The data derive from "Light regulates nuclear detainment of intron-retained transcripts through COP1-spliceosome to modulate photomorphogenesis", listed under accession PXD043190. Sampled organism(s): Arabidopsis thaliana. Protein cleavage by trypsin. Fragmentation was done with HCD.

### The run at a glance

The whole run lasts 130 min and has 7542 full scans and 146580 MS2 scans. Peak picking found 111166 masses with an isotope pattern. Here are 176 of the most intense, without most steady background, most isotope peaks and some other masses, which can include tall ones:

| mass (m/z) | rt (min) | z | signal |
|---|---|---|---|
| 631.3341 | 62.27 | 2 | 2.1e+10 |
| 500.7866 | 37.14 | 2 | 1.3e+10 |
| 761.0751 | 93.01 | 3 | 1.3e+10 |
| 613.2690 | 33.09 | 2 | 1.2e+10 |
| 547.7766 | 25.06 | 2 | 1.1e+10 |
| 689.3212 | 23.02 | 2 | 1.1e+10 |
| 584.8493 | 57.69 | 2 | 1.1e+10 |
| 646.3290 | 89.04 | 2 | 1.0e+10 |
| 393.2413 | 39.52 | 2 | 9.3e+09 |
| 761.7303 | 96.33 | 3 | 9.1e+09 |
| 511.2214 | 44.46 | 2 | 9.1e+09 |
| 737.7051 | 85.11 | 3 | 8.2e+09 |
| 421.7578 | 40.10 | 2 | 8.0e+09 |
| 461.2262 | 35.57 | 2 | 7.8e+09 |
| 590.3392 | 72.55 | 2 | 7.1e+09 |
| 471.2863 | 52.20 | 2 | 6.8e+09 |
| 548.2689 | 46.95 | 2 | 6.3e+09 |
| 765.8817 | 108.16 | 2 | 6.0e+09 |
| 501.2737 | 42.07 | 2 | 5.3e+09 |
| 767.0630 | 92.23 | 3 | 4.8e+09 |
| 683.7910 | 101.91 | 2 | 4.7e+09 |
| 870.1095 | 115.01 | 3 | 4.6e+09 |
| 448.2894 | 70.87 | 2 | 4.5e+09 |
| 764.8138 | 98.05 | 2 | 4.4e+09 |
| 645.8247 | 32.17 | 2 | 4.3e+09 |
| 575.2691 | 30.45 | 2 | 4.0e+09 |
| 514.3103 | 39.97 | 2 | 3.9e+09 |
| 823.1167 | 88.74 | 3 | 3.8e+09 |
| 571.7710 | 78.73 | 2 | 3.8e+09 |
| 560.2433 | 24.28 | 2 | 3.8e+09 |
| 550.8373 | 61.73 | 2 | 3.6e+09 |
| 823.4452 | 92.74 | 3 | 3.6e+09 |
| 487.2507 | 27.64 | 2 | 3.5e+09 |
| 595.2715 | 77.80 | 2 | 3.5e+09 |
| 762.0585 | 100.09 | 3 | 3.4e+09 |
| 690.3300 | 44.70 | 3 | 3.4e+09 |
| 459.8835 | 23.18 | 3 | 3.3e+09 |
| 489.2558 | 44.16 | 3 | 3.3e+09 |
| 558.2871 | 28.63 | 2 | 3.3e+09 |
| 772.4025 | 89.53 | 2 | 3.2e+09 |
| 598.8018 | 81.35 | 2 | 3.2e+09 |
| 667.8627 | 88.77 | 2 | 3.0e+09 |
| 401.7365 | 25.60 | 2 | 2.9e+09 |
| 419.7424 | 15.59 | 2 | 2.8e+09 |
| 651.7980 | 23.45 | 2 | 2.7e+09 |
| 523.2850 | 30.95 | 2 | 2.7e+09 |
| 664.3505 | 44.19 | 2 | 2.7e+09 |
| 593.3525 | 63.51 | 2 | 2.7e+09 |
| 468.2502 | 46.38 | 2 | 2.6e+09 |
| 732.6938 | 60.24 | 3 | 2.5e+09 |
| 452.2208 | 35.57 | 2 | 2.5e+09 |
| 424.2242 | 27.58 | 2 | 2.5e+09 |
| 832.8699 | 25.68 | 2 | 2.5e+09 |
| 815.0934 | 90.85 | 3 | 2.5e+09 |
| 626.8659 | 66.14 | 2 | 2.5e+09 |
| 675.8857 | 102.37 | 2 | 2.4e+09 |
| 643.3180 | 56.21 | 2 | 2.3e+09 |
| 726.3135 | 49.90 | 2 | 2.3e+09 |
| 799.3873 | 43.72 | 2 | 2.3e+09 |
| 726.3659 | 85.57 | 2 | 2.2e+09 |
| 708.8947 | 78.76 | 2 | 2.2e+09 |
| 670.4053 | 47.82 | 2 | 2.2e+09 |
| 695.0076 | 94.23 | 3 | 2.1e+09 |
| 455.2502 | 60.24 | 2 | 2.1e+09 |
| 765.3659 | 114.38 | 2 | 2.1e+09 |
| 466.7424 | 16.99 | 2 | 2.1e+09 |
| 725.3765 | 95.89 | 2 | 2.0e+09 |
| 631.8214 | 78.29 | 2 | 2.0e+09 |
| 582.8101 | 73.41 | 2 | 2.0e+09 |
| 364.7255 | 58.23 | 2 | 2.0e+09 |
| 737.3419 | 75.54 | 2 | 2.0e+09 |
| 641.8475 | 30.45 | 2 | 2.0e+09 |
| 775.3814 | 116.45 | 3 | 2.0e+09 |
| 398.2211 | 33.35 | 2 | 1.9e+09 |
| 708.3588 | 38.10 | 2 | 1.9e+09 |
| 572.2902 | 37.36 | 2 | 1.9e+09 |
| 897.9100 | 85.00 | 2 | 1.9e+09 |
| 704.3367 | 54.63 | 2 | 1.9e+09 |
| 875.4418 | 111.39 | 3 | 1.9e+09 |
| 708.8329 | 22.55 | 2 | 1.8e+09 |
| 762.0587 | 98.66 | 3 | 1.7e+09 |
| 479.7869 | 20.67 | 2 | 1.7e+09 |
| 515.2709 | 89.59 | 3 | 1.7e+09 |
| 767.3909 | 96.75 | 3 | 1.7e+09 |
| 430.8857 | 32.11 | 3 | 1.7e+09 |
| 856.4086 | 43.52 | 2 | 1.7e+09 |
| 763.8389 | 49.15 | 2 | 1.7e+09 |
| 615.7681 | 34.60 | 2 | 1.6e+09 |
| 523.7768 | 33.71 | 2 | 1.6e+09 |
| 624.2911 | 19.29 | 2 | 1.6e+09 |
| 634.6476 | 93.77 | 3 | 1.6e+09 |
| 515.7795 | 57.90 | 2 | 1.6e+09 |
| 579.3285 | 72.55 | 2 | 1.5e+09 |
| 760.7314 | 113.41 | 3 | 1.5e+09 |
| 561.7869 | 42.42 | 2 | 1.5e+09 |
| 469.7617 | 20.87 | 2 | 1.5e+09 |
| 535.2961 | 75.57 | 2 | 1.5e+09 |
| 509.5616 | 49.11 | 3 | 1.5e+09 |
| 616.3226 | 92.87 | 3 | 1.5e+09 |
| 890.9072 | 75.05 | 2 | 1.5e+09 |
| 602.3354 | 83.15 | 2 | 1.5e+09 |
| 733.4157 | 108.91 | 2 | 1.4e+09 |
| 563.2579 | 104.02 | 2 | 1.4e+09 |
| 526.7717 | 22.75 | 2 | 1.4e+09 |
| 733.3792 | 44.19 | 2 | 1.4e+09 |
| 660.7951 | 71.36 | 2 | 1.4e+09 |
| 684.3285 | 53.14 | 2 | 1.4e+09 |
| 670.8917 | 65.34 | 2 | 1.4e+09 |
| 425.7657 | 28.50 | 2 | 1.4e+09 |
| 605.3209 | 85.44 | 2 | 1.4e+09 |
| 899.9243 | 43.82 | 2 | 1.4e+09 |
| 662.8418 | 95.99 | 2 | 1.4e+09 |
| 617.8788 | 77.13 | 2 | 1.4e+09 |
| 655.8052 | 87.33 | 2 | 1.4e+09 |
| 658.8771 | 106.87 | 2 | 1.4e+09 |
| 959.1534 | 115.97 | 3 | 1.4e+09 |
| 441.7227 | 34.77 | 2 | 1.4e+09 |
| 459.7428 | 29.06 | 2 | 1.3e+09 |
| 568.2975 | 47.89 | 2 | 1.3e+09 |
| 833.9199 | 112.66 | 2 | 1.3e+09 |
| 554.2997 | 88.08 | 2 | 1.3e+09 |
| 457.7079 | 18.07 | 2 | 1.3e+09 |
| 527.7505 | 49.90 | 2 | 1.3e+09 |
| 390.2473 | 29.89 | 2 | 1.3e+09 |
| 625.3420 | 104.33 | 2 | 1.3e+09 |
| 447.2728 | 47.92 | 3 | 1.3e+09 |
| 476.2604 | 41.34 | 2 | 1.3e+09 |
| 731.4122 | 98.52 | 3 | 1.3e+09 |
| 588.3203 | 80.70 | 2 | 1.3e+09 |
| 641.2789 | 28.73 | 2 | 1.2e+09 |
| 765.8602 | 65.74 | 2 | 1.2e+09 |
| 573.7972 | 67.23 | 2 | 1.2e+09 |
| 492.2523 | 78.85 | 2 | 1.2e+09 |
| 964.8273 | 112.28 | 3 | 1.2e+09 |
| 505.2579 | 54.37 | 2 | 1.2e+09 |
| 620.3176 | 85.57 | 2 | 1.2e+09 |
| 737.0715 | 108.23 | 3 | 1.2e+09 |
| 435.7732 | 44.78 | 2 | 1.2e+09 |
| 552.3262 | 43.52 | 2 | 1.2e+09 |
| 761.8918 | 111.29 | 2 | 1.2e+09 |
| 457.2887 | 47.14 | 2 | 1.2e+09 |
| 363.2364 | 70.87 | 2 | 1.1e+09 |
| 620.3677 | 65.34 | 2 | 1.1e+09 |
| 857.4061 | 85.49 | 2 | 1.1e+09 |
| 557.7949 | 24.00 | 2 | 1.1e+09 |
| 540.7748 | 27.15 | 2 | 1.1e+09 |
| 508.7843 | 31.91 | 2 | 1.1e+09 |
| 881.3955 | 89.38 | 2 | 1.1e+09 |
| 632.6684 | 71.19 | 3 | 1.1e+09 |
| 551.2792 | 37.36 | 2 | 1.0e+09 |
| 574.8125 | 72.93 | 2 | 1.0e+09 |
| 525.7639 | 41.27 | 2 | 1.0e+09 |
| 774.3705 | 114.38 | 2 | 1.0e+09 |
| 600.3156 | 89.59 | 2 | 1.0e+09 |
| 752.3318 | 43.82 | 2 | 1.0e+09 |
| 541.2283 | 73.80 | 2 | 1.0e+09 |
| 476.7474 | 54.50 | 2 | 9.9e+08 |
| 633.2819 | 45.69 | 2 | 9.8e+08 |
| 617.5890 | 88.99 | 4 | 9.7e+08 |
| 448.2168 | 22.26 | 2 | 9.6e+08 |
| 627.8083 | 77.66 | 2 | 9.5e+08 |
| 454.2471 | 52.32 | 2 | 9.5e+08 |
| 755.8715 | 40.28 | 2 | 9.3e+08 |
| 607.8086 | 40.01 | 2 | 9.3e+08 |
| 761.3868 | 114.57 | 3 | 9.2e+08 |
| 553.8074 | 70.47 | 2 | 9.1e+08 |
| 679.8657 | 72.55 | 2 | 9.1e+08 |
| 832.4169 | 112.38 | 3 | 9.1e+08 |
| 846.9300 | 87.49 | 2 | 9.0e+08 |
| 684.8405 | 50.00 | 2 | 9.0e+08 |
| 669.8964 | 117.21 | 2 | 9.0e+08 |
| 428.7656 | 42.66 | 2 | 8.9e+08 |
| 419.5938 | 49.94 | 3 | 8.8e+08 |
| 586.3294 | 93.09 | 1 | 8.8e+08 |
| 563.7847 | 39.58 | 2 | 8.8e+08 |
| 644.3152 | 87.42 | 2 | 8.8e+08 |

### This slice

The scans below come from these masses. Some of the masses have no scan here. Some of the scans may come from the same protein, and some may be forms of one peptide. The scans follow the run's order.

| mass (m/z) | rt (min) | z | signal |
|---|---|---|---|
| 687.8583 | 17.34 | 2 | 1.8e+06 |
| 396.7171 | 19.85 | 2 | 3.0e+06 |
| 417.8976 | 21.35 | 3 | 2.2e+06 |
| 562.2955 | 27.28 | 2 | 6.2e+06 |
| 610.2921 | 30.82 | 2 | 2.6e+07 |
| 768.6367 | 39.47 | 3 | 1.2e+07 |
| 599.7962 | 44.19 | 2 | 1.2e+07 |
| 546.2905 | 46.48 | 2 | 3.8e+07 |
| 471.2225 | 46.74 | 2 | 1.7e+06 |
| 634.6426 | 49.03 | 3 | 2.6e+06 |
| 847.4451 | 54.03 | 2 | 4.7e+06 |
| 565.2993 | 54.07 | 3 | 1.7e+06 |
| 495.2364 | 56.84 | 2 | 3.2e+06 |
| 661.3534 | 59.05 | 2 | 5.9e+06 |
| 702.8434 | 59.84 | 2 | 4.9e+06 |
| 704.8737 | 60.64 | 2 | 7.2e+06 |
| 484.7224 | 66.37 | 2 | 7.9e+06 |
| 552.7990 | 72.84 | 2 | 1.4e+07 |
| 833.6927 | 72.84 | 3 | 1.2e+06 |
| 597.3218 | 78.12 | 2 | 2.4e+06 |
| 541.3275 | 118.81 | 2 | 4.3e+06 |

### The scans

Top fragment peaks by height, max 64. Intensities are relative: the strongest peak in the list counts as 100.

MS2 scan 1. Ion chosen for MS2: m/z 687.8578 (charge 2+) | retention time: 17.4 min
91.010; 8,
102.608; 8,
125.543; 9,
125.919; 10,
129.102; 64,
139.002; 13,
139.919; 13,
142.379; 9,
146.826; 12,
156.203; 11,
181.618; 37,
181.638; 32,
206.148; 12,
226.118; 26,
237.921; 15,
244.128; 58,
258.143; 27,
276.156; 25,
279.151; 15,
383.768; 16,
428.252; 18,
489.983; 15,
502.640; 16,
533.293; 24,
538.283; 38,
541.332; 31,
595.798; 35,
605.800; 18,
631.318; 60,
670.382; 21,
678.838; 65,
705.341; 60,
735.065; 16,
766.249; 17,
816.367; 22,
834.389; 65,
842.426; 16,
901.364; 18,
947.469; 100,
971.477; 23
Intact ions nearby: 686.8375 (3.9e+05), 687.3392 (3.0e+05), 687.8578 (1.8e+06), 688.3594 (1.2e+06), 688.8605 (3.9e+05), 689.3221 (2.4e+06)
Proposed peptide: LADKLEGDEKEK [99%]
Peaks accounted for:
276.16: y2 +EK
533.29: y4 +EK
705.34: y6 +GD
834.39: y7 +E
947.47: y8 +L
538.28: y9^2+ +K
595.80: y10^2+ +D
631.32: y11^2+ +A
428.25: b4
541.33: b5 +L
670.38: b6 +E
842.43: b8 +GD
971.48: b9 +E
129.10: y1-H2O
258.14: y2-H2O
816.37: y7-H2O
605.80: b11-H2O^2+
244.13: internal DK

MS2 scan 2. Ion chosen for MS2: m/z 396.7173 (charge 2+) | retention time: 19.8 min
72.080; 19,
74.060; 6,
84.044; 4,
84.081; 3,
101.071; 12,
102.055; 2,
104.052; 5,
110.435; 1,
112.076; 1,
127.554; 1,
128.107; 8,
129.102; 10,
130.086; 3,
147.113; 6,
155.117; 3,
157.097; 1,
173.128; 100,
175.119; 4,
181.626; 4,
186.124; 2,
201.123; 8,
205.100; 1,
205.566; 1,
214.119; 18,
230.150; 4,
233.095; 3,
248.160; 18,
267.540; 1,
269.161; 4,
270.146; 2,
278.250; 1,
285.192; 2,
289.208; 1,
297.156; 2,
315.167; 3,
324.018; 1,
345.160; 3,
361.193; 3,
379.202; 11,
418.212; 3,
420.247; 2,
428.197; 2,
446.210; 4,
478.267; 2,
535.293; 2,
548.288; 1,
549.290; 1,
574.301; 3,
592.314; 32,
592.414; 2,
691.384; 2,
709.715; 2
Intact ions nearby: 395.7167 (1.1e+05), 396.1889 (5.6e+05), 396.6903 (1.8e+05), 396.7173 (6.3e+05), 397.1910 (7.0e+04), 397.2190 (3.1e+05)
Proposed peptide: TVGGVMTK [99%]
Peaks accounted for:
147.11: y1 +K
248.16: y2 +T
379.20: y3 +M
478.27: y4 +V
535.29: y5 +G
592.31: y6 +G
691.38: y7 +V
201.12: b2 +TV
315.17: b4 +GG
129.10: y1-H2O
130.09: y1-NH3
361.19: y3-H2O
574.30: y6-H2O
297.16: b4-H2O
74.06: a1
173.13: a2
230.15: a3
157.10: internal VG
205.10: internal MT-CO
214.12: internal VGG
233.10: internal MT
345.16: internal GGVM
72.08: imm. V
84.08: imm. K-NH3
104.05: imm. M

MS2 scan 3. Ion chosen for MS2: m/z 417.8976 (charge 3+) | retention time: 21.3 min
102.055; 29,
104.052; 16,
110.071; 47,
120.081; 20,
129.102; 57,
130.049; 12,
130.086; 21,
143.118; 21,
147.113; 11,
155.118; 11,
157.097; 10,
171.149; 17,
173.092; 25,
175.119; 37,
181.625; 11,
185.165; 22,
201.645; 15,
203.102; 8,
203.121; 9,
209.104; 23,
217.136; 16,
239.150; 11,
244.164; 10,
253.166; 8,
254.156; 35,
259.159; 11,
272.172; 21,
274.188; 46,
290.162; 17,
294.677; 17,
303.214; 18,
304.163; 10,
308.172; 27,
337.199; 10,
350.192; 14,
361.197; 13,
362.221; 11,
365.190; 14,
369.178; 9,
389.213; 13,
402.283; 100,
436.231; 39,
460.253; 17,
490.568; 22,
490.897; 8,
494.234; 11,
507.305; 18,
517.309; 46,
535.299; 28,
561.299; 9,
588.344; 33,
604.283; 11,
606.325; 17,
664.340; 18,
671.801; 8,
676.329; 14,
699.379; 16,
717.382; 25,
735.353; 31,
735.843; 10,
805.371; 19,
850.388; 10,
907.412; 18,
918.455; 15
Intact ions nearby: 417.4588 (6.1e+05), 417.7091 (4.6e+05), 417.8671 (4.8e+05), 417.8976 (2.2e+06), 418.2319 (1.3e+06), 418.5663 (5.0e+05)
Proposed peptide: GLHAGVEADVRK [99%]
Peaks accounted for:
147.11: y1 +K
303.21: y2 +R
402.28: y3 +V
201.65: y3^2+
517.31: y4 +D
259.16: y4^2+
588.34: y5 +A
294.68: y5^2+
717.38: y6 +E
308.17: b3 +GLH
436.23: b5 +AG
535.30: b6 +V
664.34: b7 +E
129.10: y1-H2O
130.09: y1-NH3
699.38: y6-H2O
350.19: y6-H2O^2+
290.16: b3-H2O
361.20: b4-H2O
143.12: a2
507.31: a6
157.10: internal GV
209.10: internal HA
102.06: imm. E
110.07: imm. H

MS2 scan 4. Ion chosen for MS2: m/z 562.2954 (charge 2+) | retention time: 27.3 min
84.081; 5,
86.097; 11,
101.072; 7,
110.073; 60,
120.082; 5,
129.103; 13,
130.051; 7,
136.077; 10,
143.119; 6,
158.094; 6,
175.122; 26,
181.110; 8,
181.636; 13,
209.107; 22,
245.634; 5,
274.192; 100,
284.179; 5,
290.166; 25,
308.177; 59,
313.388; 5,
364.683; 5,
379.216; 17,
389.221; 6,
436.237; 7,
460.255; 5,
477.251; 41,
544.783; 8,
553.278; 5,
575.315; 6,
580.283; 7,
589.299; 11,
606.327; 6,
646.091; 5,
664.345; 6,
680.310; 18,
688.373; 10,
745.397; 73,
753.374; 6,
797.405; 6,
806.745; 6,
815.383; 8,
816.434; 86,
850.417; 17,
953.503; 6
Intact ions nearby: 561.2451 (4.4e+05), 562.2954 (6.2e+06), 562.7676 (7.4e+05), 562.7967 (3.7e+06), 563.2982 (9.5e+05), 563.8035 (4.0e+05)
Against scan 3, this peptide measures about 128.09 Da lighter. Recurring here: scan 3's b3 and b5. Moved by the same mass: that scan's y2 to 175.12 (y1 here), y3 to 274.19 (y2 here), y4 to 389.22 (y3 here), y5 to 460.26 (y4 here), y6 to 589.30 (y5 here).
Proposed peptide: GLHAGVEADVR [99%]
Peaks accounted for:
175.12: y1 +R
274.19: y2 +V
389.22: y3 +D
460.26: y4 +A
589.30: y5 +E
688.37: y6 +V
745.40: y7 +G
816.43: y8 +A
953.50: y9 +H
477.25: y9^2+
308.18: b3 +GLH
379.22: b4 +A
436.24: b5 +G
850.42: b9
158.09: y1-NH3
290.17: b3-H2O
143.12: a2
181.11: internal HA-CO
209.11: internal HA
86.10: imm. L/I
110.07: imm. H

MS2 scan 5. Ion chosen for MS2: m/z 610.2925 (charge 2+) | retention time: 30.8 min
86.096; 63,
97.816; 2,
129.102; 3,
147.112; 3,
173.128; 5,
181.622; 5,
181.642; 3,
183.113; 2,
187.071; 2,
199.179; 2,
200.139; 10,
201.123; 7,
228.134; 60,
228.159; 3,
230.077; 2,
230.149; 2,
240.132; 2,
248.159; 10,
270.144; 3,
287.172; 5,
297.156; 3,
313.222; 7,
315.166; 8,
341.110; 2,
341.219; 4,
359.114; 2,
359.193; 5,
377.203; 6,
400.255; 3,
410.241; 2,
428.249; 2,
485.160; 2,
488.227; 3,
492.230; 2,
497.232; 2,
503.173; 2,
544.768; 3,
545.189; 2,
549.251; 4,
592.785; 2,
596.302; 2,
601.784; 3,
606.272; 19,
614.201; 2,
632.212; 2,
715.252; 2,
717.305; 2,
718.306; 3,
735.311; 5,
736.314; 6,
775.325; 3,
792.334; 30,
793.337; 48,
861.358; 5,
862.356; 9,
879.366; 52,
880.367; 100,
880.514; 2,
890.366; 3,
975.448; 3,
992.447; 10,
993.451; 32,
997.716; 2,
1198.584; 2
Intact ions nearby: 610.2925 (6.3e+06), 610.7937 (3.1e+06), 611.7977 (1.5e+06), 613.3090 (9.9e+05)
Proposed peptide: GGILSGEGGDETK [99%]
Peaks accounted for:
147.11: y1 +K
248.16: y2 +T
377.20: y3 +E
492.23: y4 +D
549.25: y5 +G
606.27: y6 +G
735.31: y7 +E
792.33: y8 +G
879.37: y9 +S
992.45: y10 +L
228.13: b3 +GGI
341.22: b4 +L
428.25: b5 +S
129.10: y1-H2O
230.15: y2-H2O
359.19: y3-H2O
717.31: y7-H2O
861.36: y9-H2O
410.24: b5-H2O
596.30: b7-H2O
200.14: a3
313.22: a4
400.26: a5
601.78: parent-NH3^2+
173.13: internal LS-CO
183.11: internal LS-H2O
187.07: internal GE
201.12: internal LS
230.08: internal GGD
86.10: imm. L/I

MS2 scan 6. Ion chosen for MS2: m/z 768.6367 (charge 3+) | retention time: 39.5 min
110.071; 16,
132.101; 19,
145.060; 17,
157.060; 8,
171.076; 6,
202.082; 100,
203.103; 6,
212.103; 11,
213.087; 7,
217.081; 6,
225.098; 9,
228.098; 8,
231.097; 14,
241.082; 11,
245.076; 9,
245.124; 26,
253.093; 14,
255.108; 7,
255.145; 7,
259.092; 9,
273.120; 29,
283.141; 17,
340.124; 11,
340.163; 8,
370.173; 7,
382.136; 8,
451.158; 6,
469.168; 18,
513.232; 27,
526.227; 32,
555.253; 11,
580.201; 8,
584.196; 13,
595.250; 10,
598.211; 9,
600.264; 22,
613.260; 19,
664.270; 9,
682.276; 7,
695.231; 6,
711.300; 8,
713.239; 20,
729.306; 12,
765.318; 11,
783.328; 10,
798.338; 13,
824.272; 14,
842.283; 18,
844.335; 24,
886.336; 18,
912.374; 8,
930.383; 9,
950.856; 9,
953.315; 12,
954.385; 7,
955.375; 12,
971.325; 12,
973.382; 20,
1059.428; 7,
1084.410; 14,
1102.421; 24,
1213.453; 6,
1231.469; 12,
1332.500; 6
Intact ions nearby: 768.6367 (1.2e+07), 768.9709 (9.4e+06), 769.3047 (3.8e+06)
Proposed peptide: SGGAPGGAGGESSTEEEDESHDEL [99%]
Peaks accounted for:
132.10: y1 +L
513.23: y4 +HDE
600.26: y5 +S
729.31: y6 +E
844.34: y7 +D
973.38: y8 +E
1102.42: y9 +E
1231.47: y10 +E
1332.50: y11 +T
145.06: b2 +SG
202.08: b3 +G
273.12: b4 +A
370.17: b5 +P
555.25: b8 +GGA
798.34: b11 +GGE
711.30: y6-H2O
955.38: y8-H2O
1084.41: y9-H2O
1213.45: y10-H2O
255.11: b4-H2O
954.39: b13-H2O
245.12: a4
203.10: internal TE-CO
212.10: internal PGG
213.09: internal TE-H2O
217.08: internal ES
225.10: internal SH
231.10: internal TE
241.08: internal EE-H2O
245.08: internal ED
253.09: internal HD
259.09: internal EE
283.14: internal GGAP
340.12: internal SHD
340.16: internal PGGAG
382.14: internal HDE
469.17: internal DESH
110.07: imm. H

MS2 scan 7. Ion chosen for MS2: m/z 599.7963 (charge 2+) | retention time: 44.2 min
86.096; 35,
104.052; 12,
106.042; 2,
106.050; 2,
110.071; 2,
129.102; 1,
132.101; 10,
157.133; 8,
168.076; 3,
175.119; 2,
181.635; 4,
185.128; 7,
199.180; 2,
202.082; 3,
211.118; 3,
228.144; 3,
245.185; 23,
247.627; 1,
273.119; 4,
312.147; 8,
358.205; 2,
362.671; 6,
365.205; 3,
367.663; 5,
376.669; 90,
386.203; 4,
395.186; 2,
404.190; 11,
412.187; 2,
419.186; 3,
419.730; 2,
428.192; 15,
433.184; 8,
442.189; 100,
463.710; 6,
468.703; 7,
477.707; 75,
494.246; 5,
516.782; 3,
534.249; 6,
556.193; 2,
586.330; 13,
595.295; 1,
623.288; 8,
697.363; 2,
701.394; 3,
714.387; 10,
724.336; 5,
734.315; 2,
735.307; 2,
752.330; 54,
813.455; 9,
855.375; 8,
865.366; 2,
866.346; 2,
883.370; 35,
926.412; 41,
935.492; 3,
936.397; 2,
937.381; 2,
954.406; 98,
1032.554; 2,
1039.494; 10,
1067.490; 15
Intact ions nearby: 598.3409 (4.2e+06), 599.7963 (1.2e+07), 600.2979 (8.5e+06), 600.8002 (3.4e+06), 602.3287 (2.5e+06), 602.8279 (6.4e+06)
Proposed peptide: ARHEEEMALL [99%]
Peaks accounted for:
132.10: y1 +L
245.19: y2 +L
228.14: b2 +AR
365.21: b3 +H
494.25: b4 +E
623.29: b5 +E
312.15: b5^2+
752.33: b6 +E
376.67: b6^2+
883.37: b7 +M
442.19: b7^2+
954.41: b8 +A
477.71: b8^2+
1067.49: b9 +L
534.25: b9^2+
211.12: b2-NH3
734.32: b6-H2O
735.31: b6-NH3
367.66: b6-H2O^2+
865.37: b7-H2O
866.35: b7-NH3
433.18: b7-H2O^2+
936.40: b8-H2O
937.38: b8-NH3
468.70: b8-H2O^2+
595.30: a5
724.34: a6
855.38: a7
926.41: a8
1039.49: a9
157.13: internal AL-CO
185.13: internal AL
86.10: imm. L/I
104.05: imm. M
110.07: imm. H

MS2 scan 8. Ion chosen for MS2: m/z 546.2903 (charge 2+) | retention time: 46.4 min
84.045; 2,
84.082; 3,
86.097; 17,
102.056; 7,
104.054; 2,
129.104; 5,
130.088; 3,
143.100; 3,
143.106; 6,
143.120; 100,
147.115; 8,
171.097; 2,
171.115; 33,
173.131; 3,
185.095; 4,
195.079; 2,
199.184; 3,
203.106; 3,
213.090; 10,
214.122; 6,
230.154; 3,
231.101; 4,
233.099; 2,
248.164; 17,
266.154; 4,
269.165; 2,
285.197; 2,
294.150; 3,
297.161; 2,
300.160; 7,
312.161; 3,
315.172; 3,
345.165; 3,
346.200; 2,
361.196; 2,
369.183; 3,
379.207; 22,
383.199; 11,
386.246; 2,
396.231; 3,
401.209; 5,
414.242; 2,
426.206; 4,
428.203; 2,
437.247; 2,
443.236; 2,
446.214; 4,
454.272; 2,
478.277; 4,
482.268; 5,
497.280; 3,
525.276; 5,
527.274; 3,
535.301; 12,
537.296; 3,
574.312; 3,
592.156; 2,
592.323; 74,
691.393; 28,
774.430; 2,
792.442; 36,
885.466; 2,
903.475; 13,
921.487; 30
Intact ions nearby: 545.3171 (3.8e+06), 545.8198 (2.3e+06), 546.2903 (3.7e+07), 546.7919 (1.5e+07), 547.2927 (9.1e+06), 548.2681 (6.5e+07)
Compared with scan 2, the neutral mass is about 299.15 Da heavier. The peaks in common include scan 2's y1, y2, y3, y4, y5, y6 and y7.
Proposed peptide: GIETVGGVMTK [99%]
Peaks accounted for:
147.12: y1 +K
248.16: y2 +T
379.21: y3 +M
478.28: y4 +V
535.30: y5 +G
592.32: y6 +G
691.39: y7 +V
346.20: y7^2+
792.44: y8 +T
921.49: y9 +E
171.12: b2 +GI
300.16: b3 +E
401.21: b4 +T
129.10: y1-H2O
130.09: y1-NH3
230.15: y2-H2O
361.20: y3-H2O
574.31: y6-H2O
774.43: y8-H2O
903.48: y9-H2O
383.20: b4-H2O
482.27: b5-H2O
143.12: a2
537.30: parent-H2O^2+
203.11: internal ET-CO
213.09: internal ET-H2O
214.12: internal VGG
231.10: internal ET
233.10: internal MT
315.17: internal TVGG
345.17: internal GGVM
84.05: imm. E-H2O
84.08: imm. K-NH3
86.10: imm. L/I
102.06: imm. E
104.05: imm. M

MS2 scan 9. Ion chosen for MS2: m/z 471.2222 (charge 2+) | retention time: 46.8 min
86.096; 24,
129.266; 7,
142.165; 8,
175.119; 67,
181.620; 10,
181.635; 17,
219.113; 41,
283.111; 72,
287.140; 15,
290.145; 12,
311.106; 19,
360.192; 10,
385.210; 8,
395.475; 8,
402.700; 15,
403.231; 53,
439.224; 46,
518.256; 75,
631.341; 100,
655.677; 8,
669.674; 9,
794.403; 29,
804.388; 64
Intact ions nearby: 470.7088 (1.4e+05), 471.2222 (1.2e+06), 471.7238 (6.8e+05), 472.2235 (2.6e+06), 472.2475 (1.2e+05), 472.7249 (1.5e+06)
Proposed peptide: M(+15.99)YLDLDR [99%]
Peaks accounted for:
175.12: y1 +R
290.15: y2 +D
403.23: y3 +L
518.26: y4 +D
631.34: y5 +L
794.40: y6 +Y
311.11: b2 +M(+15.99)Y
360.19: b3-CH4SO
283.11: a2
439.22: parent-CH4SO^2+
86.10: imm. L/I

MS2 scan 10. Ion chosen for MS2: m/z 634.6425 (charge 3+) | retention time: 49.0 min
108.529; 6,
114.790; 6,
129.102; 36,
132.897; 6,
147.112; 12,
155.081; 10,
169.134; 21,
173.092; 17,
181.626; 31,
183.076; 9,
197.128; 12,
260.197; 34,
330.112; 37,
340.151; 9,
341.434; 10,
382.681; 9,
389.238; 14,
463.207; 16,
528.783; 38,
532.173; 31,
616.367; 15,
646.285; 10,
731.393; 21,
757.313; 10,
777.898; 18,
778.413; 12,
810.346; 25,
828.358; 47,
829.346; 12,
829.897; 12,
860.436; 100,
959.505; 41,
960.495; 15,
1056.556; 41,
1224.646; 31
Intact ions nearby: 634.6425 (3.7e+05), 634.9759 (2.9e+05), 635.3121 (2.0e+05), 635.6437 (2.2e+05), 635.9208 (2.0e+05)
Proposed peptide: EAM(+15.99)DSKPAPVEDNLELK [99%]
Peaks accounted for:
147.11: y1 +K
260.20: y2 +L
389.24: y3 +E
616.37: y5 +NL
731.39: y6 +D
860.44: y7 +E
959.51: y8 +V
1056.56: y9 +P
528.78: y9^2+
1224.65: y11 +PA
777.90: y14^2+ +DSK
129.10: y1-H2O
183.08: b2-H2O
330.11: b3-H2O
532.17: b5-H2O
757.31: b7-H2O
828.36: b8-H2O
829.35: b8-NH3
463.21: b9-H2O^2+
173.09: a2
169.13: internal PV-CO
197.13: internal PV

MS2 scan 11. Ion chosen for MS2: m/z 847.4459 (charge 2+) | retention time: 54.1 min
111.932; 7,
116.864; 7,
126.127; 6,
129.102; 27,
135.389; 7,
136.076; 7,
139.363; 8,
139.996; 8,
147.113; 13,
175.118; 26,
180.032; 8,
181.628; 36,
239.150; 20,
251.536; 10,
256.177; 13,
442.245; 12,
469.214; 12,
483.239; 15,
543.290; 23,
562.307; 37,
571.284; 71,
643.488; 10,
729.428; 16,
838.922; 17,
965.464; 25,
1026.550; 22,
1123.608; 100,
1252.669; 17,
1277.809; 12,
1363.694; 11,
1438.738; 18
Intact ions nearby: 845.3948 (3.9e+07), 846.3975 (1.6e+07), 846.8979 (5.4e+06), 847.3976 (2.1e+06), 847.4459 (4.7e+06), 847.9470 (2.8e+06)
Proposed peptide: VRGEEPPAELLAQER [90%]
Peaks accounted for:
175.12: y1 +R
729.43: y6
1026.55: y9 +PAE
1123.61: y10 +P
562.31: y10^2+
1252.67: y11 +E
1438.74: y13 +GE
256.18: b2 +VR
442.25: b4 +GE
571.28: b5 +E
965.46: b9
483.24: b9^2+
1363.69: y12-H2O
239.15: b2-NH3
543.29: a5
838.92: parent-NH3^2+

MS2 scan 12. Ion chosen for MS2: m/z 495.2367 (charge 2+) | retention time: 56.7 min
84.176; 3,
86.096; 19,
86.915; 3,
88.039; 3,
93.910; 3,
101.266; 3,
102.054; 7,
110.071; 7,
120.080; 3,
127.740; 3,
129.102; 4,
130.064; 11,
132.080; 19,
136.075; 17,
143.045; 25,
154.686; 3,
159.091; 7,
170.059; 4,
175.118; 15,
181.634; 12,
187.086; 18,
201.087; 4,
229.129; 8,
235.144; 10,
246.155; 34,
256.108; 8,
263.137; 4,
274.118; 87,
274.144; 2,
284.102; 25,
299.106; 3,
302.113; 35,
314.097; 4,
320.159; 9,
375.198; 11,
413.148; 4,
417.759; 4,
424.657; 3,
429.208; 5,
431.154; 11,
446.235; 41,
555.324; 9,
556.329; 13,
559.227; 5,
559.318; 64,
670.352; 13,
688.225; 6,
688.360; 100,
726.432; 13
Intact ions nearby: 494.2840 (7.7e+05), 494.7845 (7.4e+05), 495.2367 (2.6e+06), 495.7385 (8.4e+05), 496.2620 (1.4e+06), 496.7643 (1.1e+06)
Proposed peptide: DWELAEAR [99%]
Peaks accounted for:
175.12: y1 +R
246.16: y2 +A
375.20: y3 +E
446.24: y4 +A
559.32: y5 +L
688.36: y6 +E
302.11: b2 +DW
431.15: b3 +E
229.13: y2-NH3
429.21: y4-NH3
670.35: y6-H2O
284.10: b2-H2O
413.15: b3-H2O
88.04: a1
274.12: a2
201.09: internal AE
86.10: imm. L/I
102.05: imm. E
159.09: imm. W

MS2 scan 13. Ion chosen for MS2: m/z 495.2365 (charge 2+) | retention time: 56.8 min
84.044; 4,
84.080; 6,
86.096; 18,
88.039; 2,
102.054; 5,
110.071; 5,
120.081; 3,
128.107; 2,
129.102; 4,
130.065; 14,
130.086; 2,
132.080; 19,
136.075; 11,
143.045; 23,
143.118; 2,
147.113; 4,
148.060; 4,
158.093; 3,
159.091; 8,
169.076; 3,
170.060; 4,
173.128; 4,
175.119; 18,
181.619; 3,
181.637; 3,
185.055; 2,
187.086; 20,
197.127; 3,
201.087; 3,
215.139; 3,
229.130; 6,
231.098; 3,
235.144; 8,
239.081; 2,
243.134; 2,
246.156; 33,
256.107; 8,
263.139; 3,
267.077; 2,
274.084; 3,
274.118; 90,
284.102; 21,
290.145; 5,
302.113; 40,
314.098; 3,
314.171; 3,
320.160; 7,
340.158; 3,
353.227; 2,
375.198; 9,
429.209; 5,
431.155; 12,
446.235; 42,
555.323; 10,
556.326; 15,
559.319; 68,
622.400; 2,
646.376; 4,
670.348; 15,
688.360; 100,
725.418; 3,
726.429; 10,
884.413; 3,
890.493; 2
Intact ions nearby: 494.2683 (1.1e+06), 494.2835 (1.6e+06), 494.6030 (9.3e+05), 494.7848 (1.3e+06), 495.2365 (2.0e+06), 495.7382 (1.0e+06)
Same precursor as scan 12 and at about the same time. Shared peaks include that scan's b2, b3, y1, y2, y3, y4, y5 and y6.
Proposed peptide: DWELAEAR [99%]
Peaks accounted for:
175.12: y1 +R
246.16: y2 +A
375.20: y3 +E
446.24: y4 +A
559.32: y5 +L
688.36: y6 +E
302.11: b2 +DW
431.16: b3 +E
158.09: y1-NH3
229.13: y2-NH3
429.21: y4-NH3
670.35: y6-H2O
284.10: b2-H2O
88.04: a1
274.12: a2
201.09: internal AE
215.14: internal EL-CO
243.13: internal EL
314.17: internal ELA
84.04: imm. E-H2O
86.10: imm. L/I
102.05: imm. E
159.09: imm. W

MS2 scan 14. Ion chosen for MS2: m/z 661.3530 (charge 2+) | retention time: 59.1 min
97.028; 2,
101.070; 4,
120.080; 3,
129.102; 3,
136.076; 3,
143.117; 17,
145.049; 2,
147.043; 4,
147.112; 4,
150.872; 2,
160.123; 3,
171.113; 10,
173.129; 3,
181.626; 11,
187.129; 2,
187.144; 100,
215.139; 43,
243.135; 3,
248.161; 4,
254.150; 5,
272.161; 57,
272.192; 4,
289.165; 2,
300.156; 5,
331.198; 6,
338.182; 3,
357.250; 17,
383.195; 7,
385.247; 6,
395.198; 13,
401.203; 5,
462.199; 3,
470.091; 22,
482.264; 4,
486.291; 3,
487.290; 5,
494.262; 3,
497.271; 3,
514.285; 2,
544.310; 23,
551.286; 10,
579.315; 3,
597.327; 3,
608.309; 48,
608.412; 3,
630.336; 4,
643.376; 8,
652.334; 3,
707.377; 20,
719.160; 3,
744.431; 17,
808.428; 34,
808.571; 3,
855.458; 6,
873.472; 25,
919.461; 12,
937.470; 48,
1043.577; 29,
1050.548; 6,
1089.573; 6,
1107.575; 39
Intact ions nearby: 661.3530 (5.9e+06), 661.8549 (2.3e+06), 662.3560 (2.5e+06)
Proposed peptide: TLGIETVGGVM(+15.99)TK [99%]
Peaks accounted for:
147.11: y1 +K
248.16: y2 +T
395.20: y3 +M(+15.99)
494.26: y4 +V
551.29: y5 +G
608.31: y6 +G
707.38: y7 +V
808.43: y8 +T
937.47: y9 +E
1050.55: y10 +I
1107.58: y11 +G
215.14: b2 +TL
272.16: b3 +G
385.25: b4 +I
514.29: b5 +E
129.10: y1-H2O
331.20: y3-CH4SO
487.29: y5-CH4SO
544.31: y6-CH4SO
643.38: y7-CH4SO
744.43: y8-CH4SO
873.47: y9-CH4SO
919.46: y9-H2O
1043.58: y11-CH4SO
1089.57: y11-H2O
254.15: b3-H2O
597.33: b6-H2O
187.14: a2
357.25: a4
486.29: a5
143.12: internal LG-CO
171.11: internal LG
243.14: internal IE
300.16: internal GIE
401.20: internal GIET

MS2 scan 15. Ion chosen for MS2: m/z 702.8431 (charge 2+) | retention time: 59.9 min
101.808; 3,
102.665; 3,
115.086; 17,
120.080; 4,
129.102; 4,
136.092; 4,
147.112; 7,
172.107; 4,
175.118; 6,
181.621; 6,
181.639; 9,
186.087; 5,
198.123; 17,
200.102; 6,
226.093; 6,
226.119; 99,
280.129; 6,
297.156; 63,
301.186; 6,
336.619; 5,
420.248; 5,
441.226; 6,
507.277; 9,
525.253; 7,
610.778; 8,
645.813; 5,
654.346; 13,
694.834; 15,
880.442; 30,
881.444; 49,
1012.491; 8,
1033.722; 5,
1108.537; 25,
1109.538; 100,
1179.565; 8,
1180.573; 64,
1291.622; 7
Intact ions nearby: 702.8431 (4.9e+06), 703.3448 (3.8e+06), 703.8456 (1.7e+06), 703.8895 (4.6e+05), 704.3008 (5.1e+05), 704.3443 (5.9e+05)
Proposed peptide: PQAPMPEFSSSVK [99%]
Peaks accounted for:
147.11: y1 +K
420.25: y4 +SSV
507.28: y5 +S
654.35: y6 +F
880.44: y8 +PE
1108.54: y10 +PM
1179.57: y11 +A
226.12: b2 +PQ
297.16: b3 +A
525.25: b5 +PM
129.10: y1-H2O
280.13: b3-NH3
198.12: a2
172.11: internal QA-CO
200.10: internal QA
120.08: imm. F

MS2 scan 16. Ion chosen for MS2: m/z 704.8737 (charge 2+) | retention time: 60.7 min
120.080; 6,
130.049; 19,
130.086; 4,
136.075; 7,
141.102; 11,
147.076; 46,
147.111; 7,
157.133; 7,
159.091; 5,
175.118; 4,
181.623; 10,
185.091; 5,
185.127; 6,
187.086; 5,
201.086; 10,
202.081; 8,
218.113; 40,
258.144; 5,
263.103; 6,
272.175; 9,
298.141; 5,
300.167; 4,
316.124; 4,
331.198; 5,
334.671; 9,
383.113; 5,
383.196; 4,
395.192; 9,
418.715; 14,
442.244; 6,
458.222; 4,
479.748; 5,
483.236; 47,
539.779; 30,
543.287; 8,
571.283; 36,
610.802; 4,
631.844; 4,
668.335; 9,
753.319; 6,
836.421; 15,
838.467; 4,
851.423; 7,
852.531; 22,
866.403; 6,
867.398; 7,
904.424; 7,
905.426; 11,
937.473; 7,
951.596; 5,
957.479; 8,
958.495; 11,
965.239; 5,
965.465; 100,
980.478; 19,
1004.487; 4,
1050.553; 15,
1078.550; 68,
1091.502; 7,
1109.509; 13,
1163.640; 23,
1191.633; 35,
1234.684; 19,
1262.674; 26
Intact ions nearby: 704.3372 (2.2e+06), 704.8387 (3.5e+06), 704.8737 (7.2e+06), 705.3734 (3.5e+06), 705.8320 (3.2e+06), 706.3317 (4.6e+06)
Against scan 11, the neutral mass is about 285.14 Da lighter. The peaks in common include that scan's b4, b5, b9 and b9^2+. Shifted by that mass: that scan's y10 to 838.47 (y8 here).
Proposed peptide: VRGEEPPAELLAQ [99%]
Peaks accounted for:
147.08: y1 +Q
218.11: y2 +A
331.20: y3 +L
838.47: y8
442.24: b4
571.28: b5 +E
668.34: b6 +P
334.67: b6^2+
383.20: b7^2+ +P
836.42: b8 +A
418.72: b8^2+
965.47: b9 +E
483.24: b9^2+
1078.55: b10 +L
539.78: b10^2+
1191.63: b11 +L
1262.67: b12 +A
631.84: b12^2+
130.05: y1-NH3
201.09: y2-NH3
543.29: a5
937.47: a9
1050.55: a10
1163.64: a11
1234.68: a12
157.13: internal LA-CO
185.13: internal LA
298.14: internal PAE
395.19: internal EPPA

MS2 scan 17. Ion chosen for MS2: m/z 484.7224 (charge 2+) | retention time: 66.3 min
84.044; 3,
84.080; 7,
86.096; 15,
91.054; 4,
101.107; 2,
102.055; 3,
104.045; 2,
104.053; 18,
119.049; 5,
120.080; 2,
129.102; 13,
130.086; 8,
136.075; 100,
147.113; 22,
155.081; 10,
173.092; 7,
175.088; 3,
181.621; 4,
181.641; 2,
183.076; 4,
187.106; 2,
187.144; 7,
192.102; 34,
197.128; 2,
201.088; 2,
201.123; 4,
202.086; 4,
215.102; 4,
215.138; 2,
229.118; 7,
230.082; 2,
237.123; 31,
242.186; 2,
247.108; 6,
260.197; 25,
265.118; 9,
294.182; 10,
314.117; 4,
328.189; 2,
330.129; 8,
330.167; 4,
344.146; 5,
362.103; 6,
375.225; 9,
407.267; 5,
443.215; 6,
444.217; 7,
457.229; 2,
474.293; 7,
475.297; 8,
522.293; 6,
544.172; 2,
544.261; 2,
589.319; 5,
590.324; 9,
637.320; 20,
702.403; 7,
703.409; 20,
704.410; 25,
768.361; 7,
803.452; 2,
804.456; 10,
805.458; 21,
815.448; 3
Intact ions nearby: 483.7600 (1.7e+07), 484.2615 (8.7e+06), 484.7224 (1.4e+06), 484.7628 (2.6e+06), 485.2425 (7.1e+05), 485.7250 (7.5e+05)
Proposed peptide: EAMDDLFK [99%]
Peaks accounted for:
147.11: y1 +K
294.18: y2 +F
407.27: y3 +L
522.29: y4 +D
637.32: y5 +D
768.36: y6 +M
201.09: b2 +EA
129.10: y1-H2O
130.09: y1-NH3
183.08: b2-H2O
314.12: b3-H2O
544.17: b5-H2O
102.06: a1
173.09: a2
344.15: internal DDL
362.10: internal MDD
84.04: imm. E-H2O
84.08: imm. K-NH3
86.10: imm. L/I
101.11: imm. K
104.05: imm. M
120.08: imm. F

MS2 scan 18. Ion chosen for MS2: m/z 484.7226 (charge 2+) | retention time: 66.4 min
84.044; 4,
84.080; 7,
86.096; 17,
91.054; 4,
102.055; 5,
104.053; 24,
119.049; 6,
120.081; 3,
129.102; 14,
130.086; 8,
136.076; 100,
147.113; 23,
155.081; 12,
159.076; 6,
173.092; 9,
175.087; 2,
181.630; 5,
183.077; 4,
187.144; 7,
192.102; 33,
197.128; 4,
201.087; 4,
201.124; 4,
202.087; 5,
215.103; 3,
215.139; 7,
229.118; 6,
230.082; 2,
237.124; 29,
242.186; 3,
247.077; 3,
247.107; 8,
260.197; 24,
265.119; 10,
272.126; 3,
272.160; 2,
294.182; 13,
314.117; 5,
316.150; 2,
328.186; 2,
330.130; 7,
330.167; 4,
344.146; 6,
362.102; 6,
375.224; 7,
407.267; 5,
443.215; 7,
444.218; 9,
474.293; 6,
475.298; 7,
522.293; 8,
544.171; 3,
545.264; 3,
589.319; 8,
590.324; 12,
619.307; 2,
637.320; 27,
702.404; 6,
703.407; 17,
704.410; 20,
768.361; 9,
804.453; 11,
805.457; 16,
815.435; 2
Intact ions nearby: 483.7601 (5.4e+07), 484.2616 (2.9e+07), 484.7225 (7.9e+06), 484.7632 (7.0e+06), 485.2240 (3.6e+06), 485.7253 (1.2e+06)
Same precursor as scan 17 and at about the same time. Shared peaks include that scan's b2, y1, y2, y3, y4, y5 and y6.
Proposed peptide: EAMDDLFK [99%]
Peaks accounted for:
147.11: y1 +K
294.18: y2 +F
407.27: y3 +L
522.29: y4 +D
637.32: y5 +D
768.36: y6 +M
201.09: b2 +EA
129.10: y1-H2O
130.09: y1-NH3
619.31: y5-H2O
183.08: b2-H2O
314.12: b3-H2O
544.17: b5-H2O
102.06: a1
173.09: a2
344.15: internal DDL
362.10: internal MDD
84.04: imm. E-H2O
84.08: imm. K-NH3
86.10: imm. L/I
104.05: imm. M
120.08: imm. F

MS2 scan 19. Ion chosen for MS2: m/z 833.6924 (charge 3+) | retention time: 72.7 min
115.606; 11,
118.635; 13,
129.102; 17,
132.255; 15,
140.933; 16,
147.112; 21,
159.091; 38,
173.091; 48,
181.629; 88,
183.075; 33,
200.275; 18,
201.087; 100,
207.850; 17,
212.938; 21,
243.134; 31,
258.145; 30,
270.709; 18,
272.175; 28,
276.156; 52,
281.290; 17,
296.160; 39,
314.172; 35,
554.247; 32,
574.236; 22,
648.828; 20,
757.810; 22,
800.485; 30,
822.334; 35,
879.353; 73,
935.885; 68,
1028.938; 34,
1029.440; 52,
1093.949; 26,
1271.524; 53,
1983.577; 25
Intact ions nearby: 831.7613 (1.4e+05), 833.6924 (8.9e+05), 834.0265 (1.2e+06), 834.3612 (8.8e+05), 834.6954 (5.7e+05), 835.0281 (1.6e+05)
Proposed peptide: EALEWLDENQN(+0.98)SEKEEYDEK [75%]
Peaks accounted for:
147.11: y1 +K
276.16: y2 +E
554.25: y4 +YD
1271.52: y10
879.35: y14^2+
935.89: y15^2+ +L
1028.94: y16^2+ +W
201.09: b2 +EA
314.17: b3 +L
129.10: y1-H2O
258.15: y2-H2O
183.08: b2-H2O
296.16: b3-H2O
173.09: a2
243.13: internal LE
159.09: imm. W
1029.44: y16^2+ isotope

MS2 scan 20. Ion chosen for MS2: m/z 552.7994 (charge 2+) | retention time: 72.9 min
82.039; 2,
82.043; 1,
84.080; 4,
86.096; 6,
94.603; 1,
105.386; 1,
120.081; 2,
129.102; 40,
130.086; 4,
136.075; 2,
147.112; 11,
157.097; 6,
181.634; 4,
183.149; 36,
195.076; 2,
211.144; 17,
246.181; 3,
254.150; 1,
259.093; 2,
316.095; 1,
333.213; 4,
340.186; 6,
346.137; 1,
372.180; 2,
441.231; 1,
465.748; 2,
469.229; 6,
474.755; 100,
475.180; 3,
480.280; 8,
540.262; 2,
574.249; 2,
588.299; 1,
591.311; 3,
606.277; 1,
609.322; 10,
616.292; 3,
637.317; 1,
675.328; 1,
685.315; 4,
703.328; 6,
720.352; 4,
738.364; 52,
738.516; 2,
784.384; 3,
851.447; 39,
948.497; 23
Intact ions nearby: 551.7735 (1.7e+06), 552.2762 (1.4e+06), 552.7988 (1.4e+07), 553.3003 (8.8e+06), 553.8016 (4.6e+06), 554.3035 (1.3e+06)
Proposed peptide: GVPLEEFSVK [99%]
Peaks accounted for:
147.11: y1 +K
246.18: y2 +V
333.21: y3 +S
480.28: y4 +F
609.32: y5 +E
738.36: y6 +E
851.45: y7 +L
948.50: y8 +P
474.76: y8^2+
157.10: b2 +GV
254.15: b3 +P
130.09: y1-NH3
591.31: y5-H2O
720.35: y6-H2O
465.75: y8-H2O^2+
129.10: a2
183.15: internal PL-CO
211.14: internal PL
259.09: internal EE
340.19: internal PLE
469.23: internal PLEE
616.29: internal PLEEF
703.33: internal PLEEFS
84.08: imm. K-NH3
86.10: imm. L/I
120.08: imm. F

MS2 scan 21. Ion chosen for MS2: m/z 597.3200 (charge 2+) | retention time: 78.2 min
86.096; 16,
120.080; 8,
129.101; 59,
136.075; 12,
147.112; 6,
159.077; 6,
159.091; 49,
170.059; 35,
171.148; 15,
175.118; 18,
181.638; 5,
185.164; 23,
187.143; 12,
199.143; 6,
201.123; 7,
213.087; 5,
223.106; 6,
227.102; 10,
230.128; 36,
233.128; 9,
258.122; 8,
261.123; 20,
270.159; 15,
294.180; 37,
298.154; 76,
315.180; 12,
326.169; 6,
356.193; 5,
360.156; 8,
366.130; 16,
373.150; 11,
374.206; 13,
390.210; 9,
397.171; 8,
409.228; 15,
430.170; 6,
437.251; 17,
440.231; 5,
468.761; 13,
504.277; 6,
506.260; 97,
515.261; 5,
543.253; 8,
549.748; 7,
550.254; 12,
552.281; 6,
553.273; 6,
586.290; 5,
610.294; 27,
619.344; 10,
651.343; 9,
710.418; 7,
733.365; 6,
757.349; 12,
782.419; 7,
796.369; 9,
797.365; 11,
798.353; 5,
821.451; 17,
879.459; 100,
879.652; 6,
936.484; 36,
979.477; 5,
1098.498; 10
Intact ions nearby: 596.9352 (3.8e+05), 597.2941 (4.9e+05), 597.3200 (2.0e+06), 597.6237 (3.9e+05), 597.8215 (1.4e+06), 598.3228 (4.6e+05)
Proposed peptide: WKPYIPDFK [99%]
Peaks accounted for:
147.11: y1 +K
294.18: y2 +F
506.26: y4 +PD
619.34: y5 +I
879.46: y7 +PY
440.23: y7^2+
504.28: y8^2+ +K
315.18: b2 +WK
129.10: y1-H2O
298.15: b2-NH3
515.26: b8-H2O^2+
213.09: internal PD
233.13: internal PY-CO
261.12: internal PY
326.17: internal IPD
360.16: internal PDF
374.21: internal PYI
586.29: internal PYIPD
86.10: imm. L/I
120.08: imm. F
136.08: imm. Y
159.09: imm. W

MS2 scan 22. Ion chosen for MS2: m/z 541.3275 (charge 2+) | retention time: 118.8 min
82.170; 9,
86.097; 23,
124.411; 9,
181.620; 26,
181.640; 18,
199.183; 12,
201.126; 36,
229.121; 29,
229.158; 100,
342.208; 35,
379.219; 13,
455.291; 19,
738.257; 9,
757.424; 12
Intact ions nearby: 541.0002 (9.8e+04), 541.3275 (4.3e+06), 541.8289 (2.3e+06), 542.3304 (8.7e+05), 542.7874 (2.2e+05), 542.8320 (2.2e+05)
Proposed peptide: DILLLDVAPL [35%]; DLLLLDVAPL [35%]
Peaks accounted for (first sequence):
229.16: y2 +PL
229.12: b2 +DI
342.21: b3 +L
455.29: b4 +L
201.13: a2
86.10: imm. L/I

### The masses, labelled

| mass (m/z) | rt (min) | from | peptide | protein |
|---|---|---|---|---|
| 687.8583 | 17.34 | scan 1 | LADKLEGDEKEK | BIP1 (or a close relative) |
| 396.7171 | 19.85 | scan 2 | TVGGVMTK | BIP1 (or a close relative) |
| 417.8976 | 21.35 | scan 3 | GLHAGVEADVRK | CTN |
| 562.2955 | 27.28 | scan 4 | GLHAGVEADVR | CTN |
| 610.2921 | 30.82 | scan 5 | GGILSGEGGDETK | BIP1 (or a close relative) |
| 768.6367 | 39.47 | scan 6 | SGGAPGGAGGESSTEEEDESHDEL | BIP1 |
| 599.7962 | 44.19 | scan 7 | ARHEEEMALL | CTN |
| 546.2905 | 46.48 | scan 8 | GIETVGGVMTK | BIP1 (or a close relative) |
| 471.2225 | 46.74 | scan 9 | M(+15.99)YLDLDR | CTN |
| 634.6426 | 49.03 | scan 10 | EAM(+15.99)DSKPAPVEDNLELK | CTN |
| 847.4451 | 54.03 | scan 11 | VRGEEPPAELLAQER | CTN |
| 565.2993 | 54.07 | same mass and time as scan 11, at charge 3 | VRGEEPPAELLAQER | CTN |
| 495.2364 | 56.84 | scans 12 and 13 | DWELAEAR | CTN |
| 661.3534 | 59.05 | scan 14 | TLGIETVGGVM(+15.99)TK | BIP1 (or a close relative) |
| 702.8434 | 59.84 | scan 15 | PQAPMPEFSSSVK | CUT1 |
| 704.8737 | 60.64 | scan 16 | VRGEEPPAELLAQ | CTN |
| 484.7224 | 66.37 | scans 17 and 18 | EAMDDLFK | CUT1 |
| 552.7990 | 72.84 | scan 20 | GVPLEEFSVK | CTN |
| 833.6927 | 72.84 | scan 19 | EALEWLDENQN(+0.98)SEKEEYDEK (uncertain) | BIP1 (or a close relative), if the peptide is right |
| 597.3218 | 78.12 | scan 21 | WKPYIPDFK | CUT1 (or a close relative) |
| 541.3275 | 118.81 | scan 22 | DILLLDVAPL (only a guess) | BIP1 (or a close relative), if the peptide is right |

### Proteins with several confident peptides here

- Scans 1, 2, 5, 6, 8 and 14: 6 peptides of Heat shock 70 kDa protein BIP1 (BIP1, Q9LKR3). These scans cover residues 408-420, 431-443, 590-601 and 646-669 of its 669 residues. 5 of the peptides could also come from a close relative. Scans 19 and 22 may belong here too.
- Scans 3, 4, 7, 9, 10, 11, 12, 13, 16 and 20: 9 peptides of Splicing factor Cactin (CTN, F4I2J8). These scans cover residues 146-155, 183-192, 317-323, 340-347, 357-383 and 546-562 of its 716 residues.
- Scans 15, 17, 18 and 21: 3 peptides of 3-ketoacyl-CoA synthase 6 (CUT1, Q9XF43). These scans cover residues 2-14, 169-176 and 375-383 of its 497 residues. 1 of the peptides could also come from a close relative.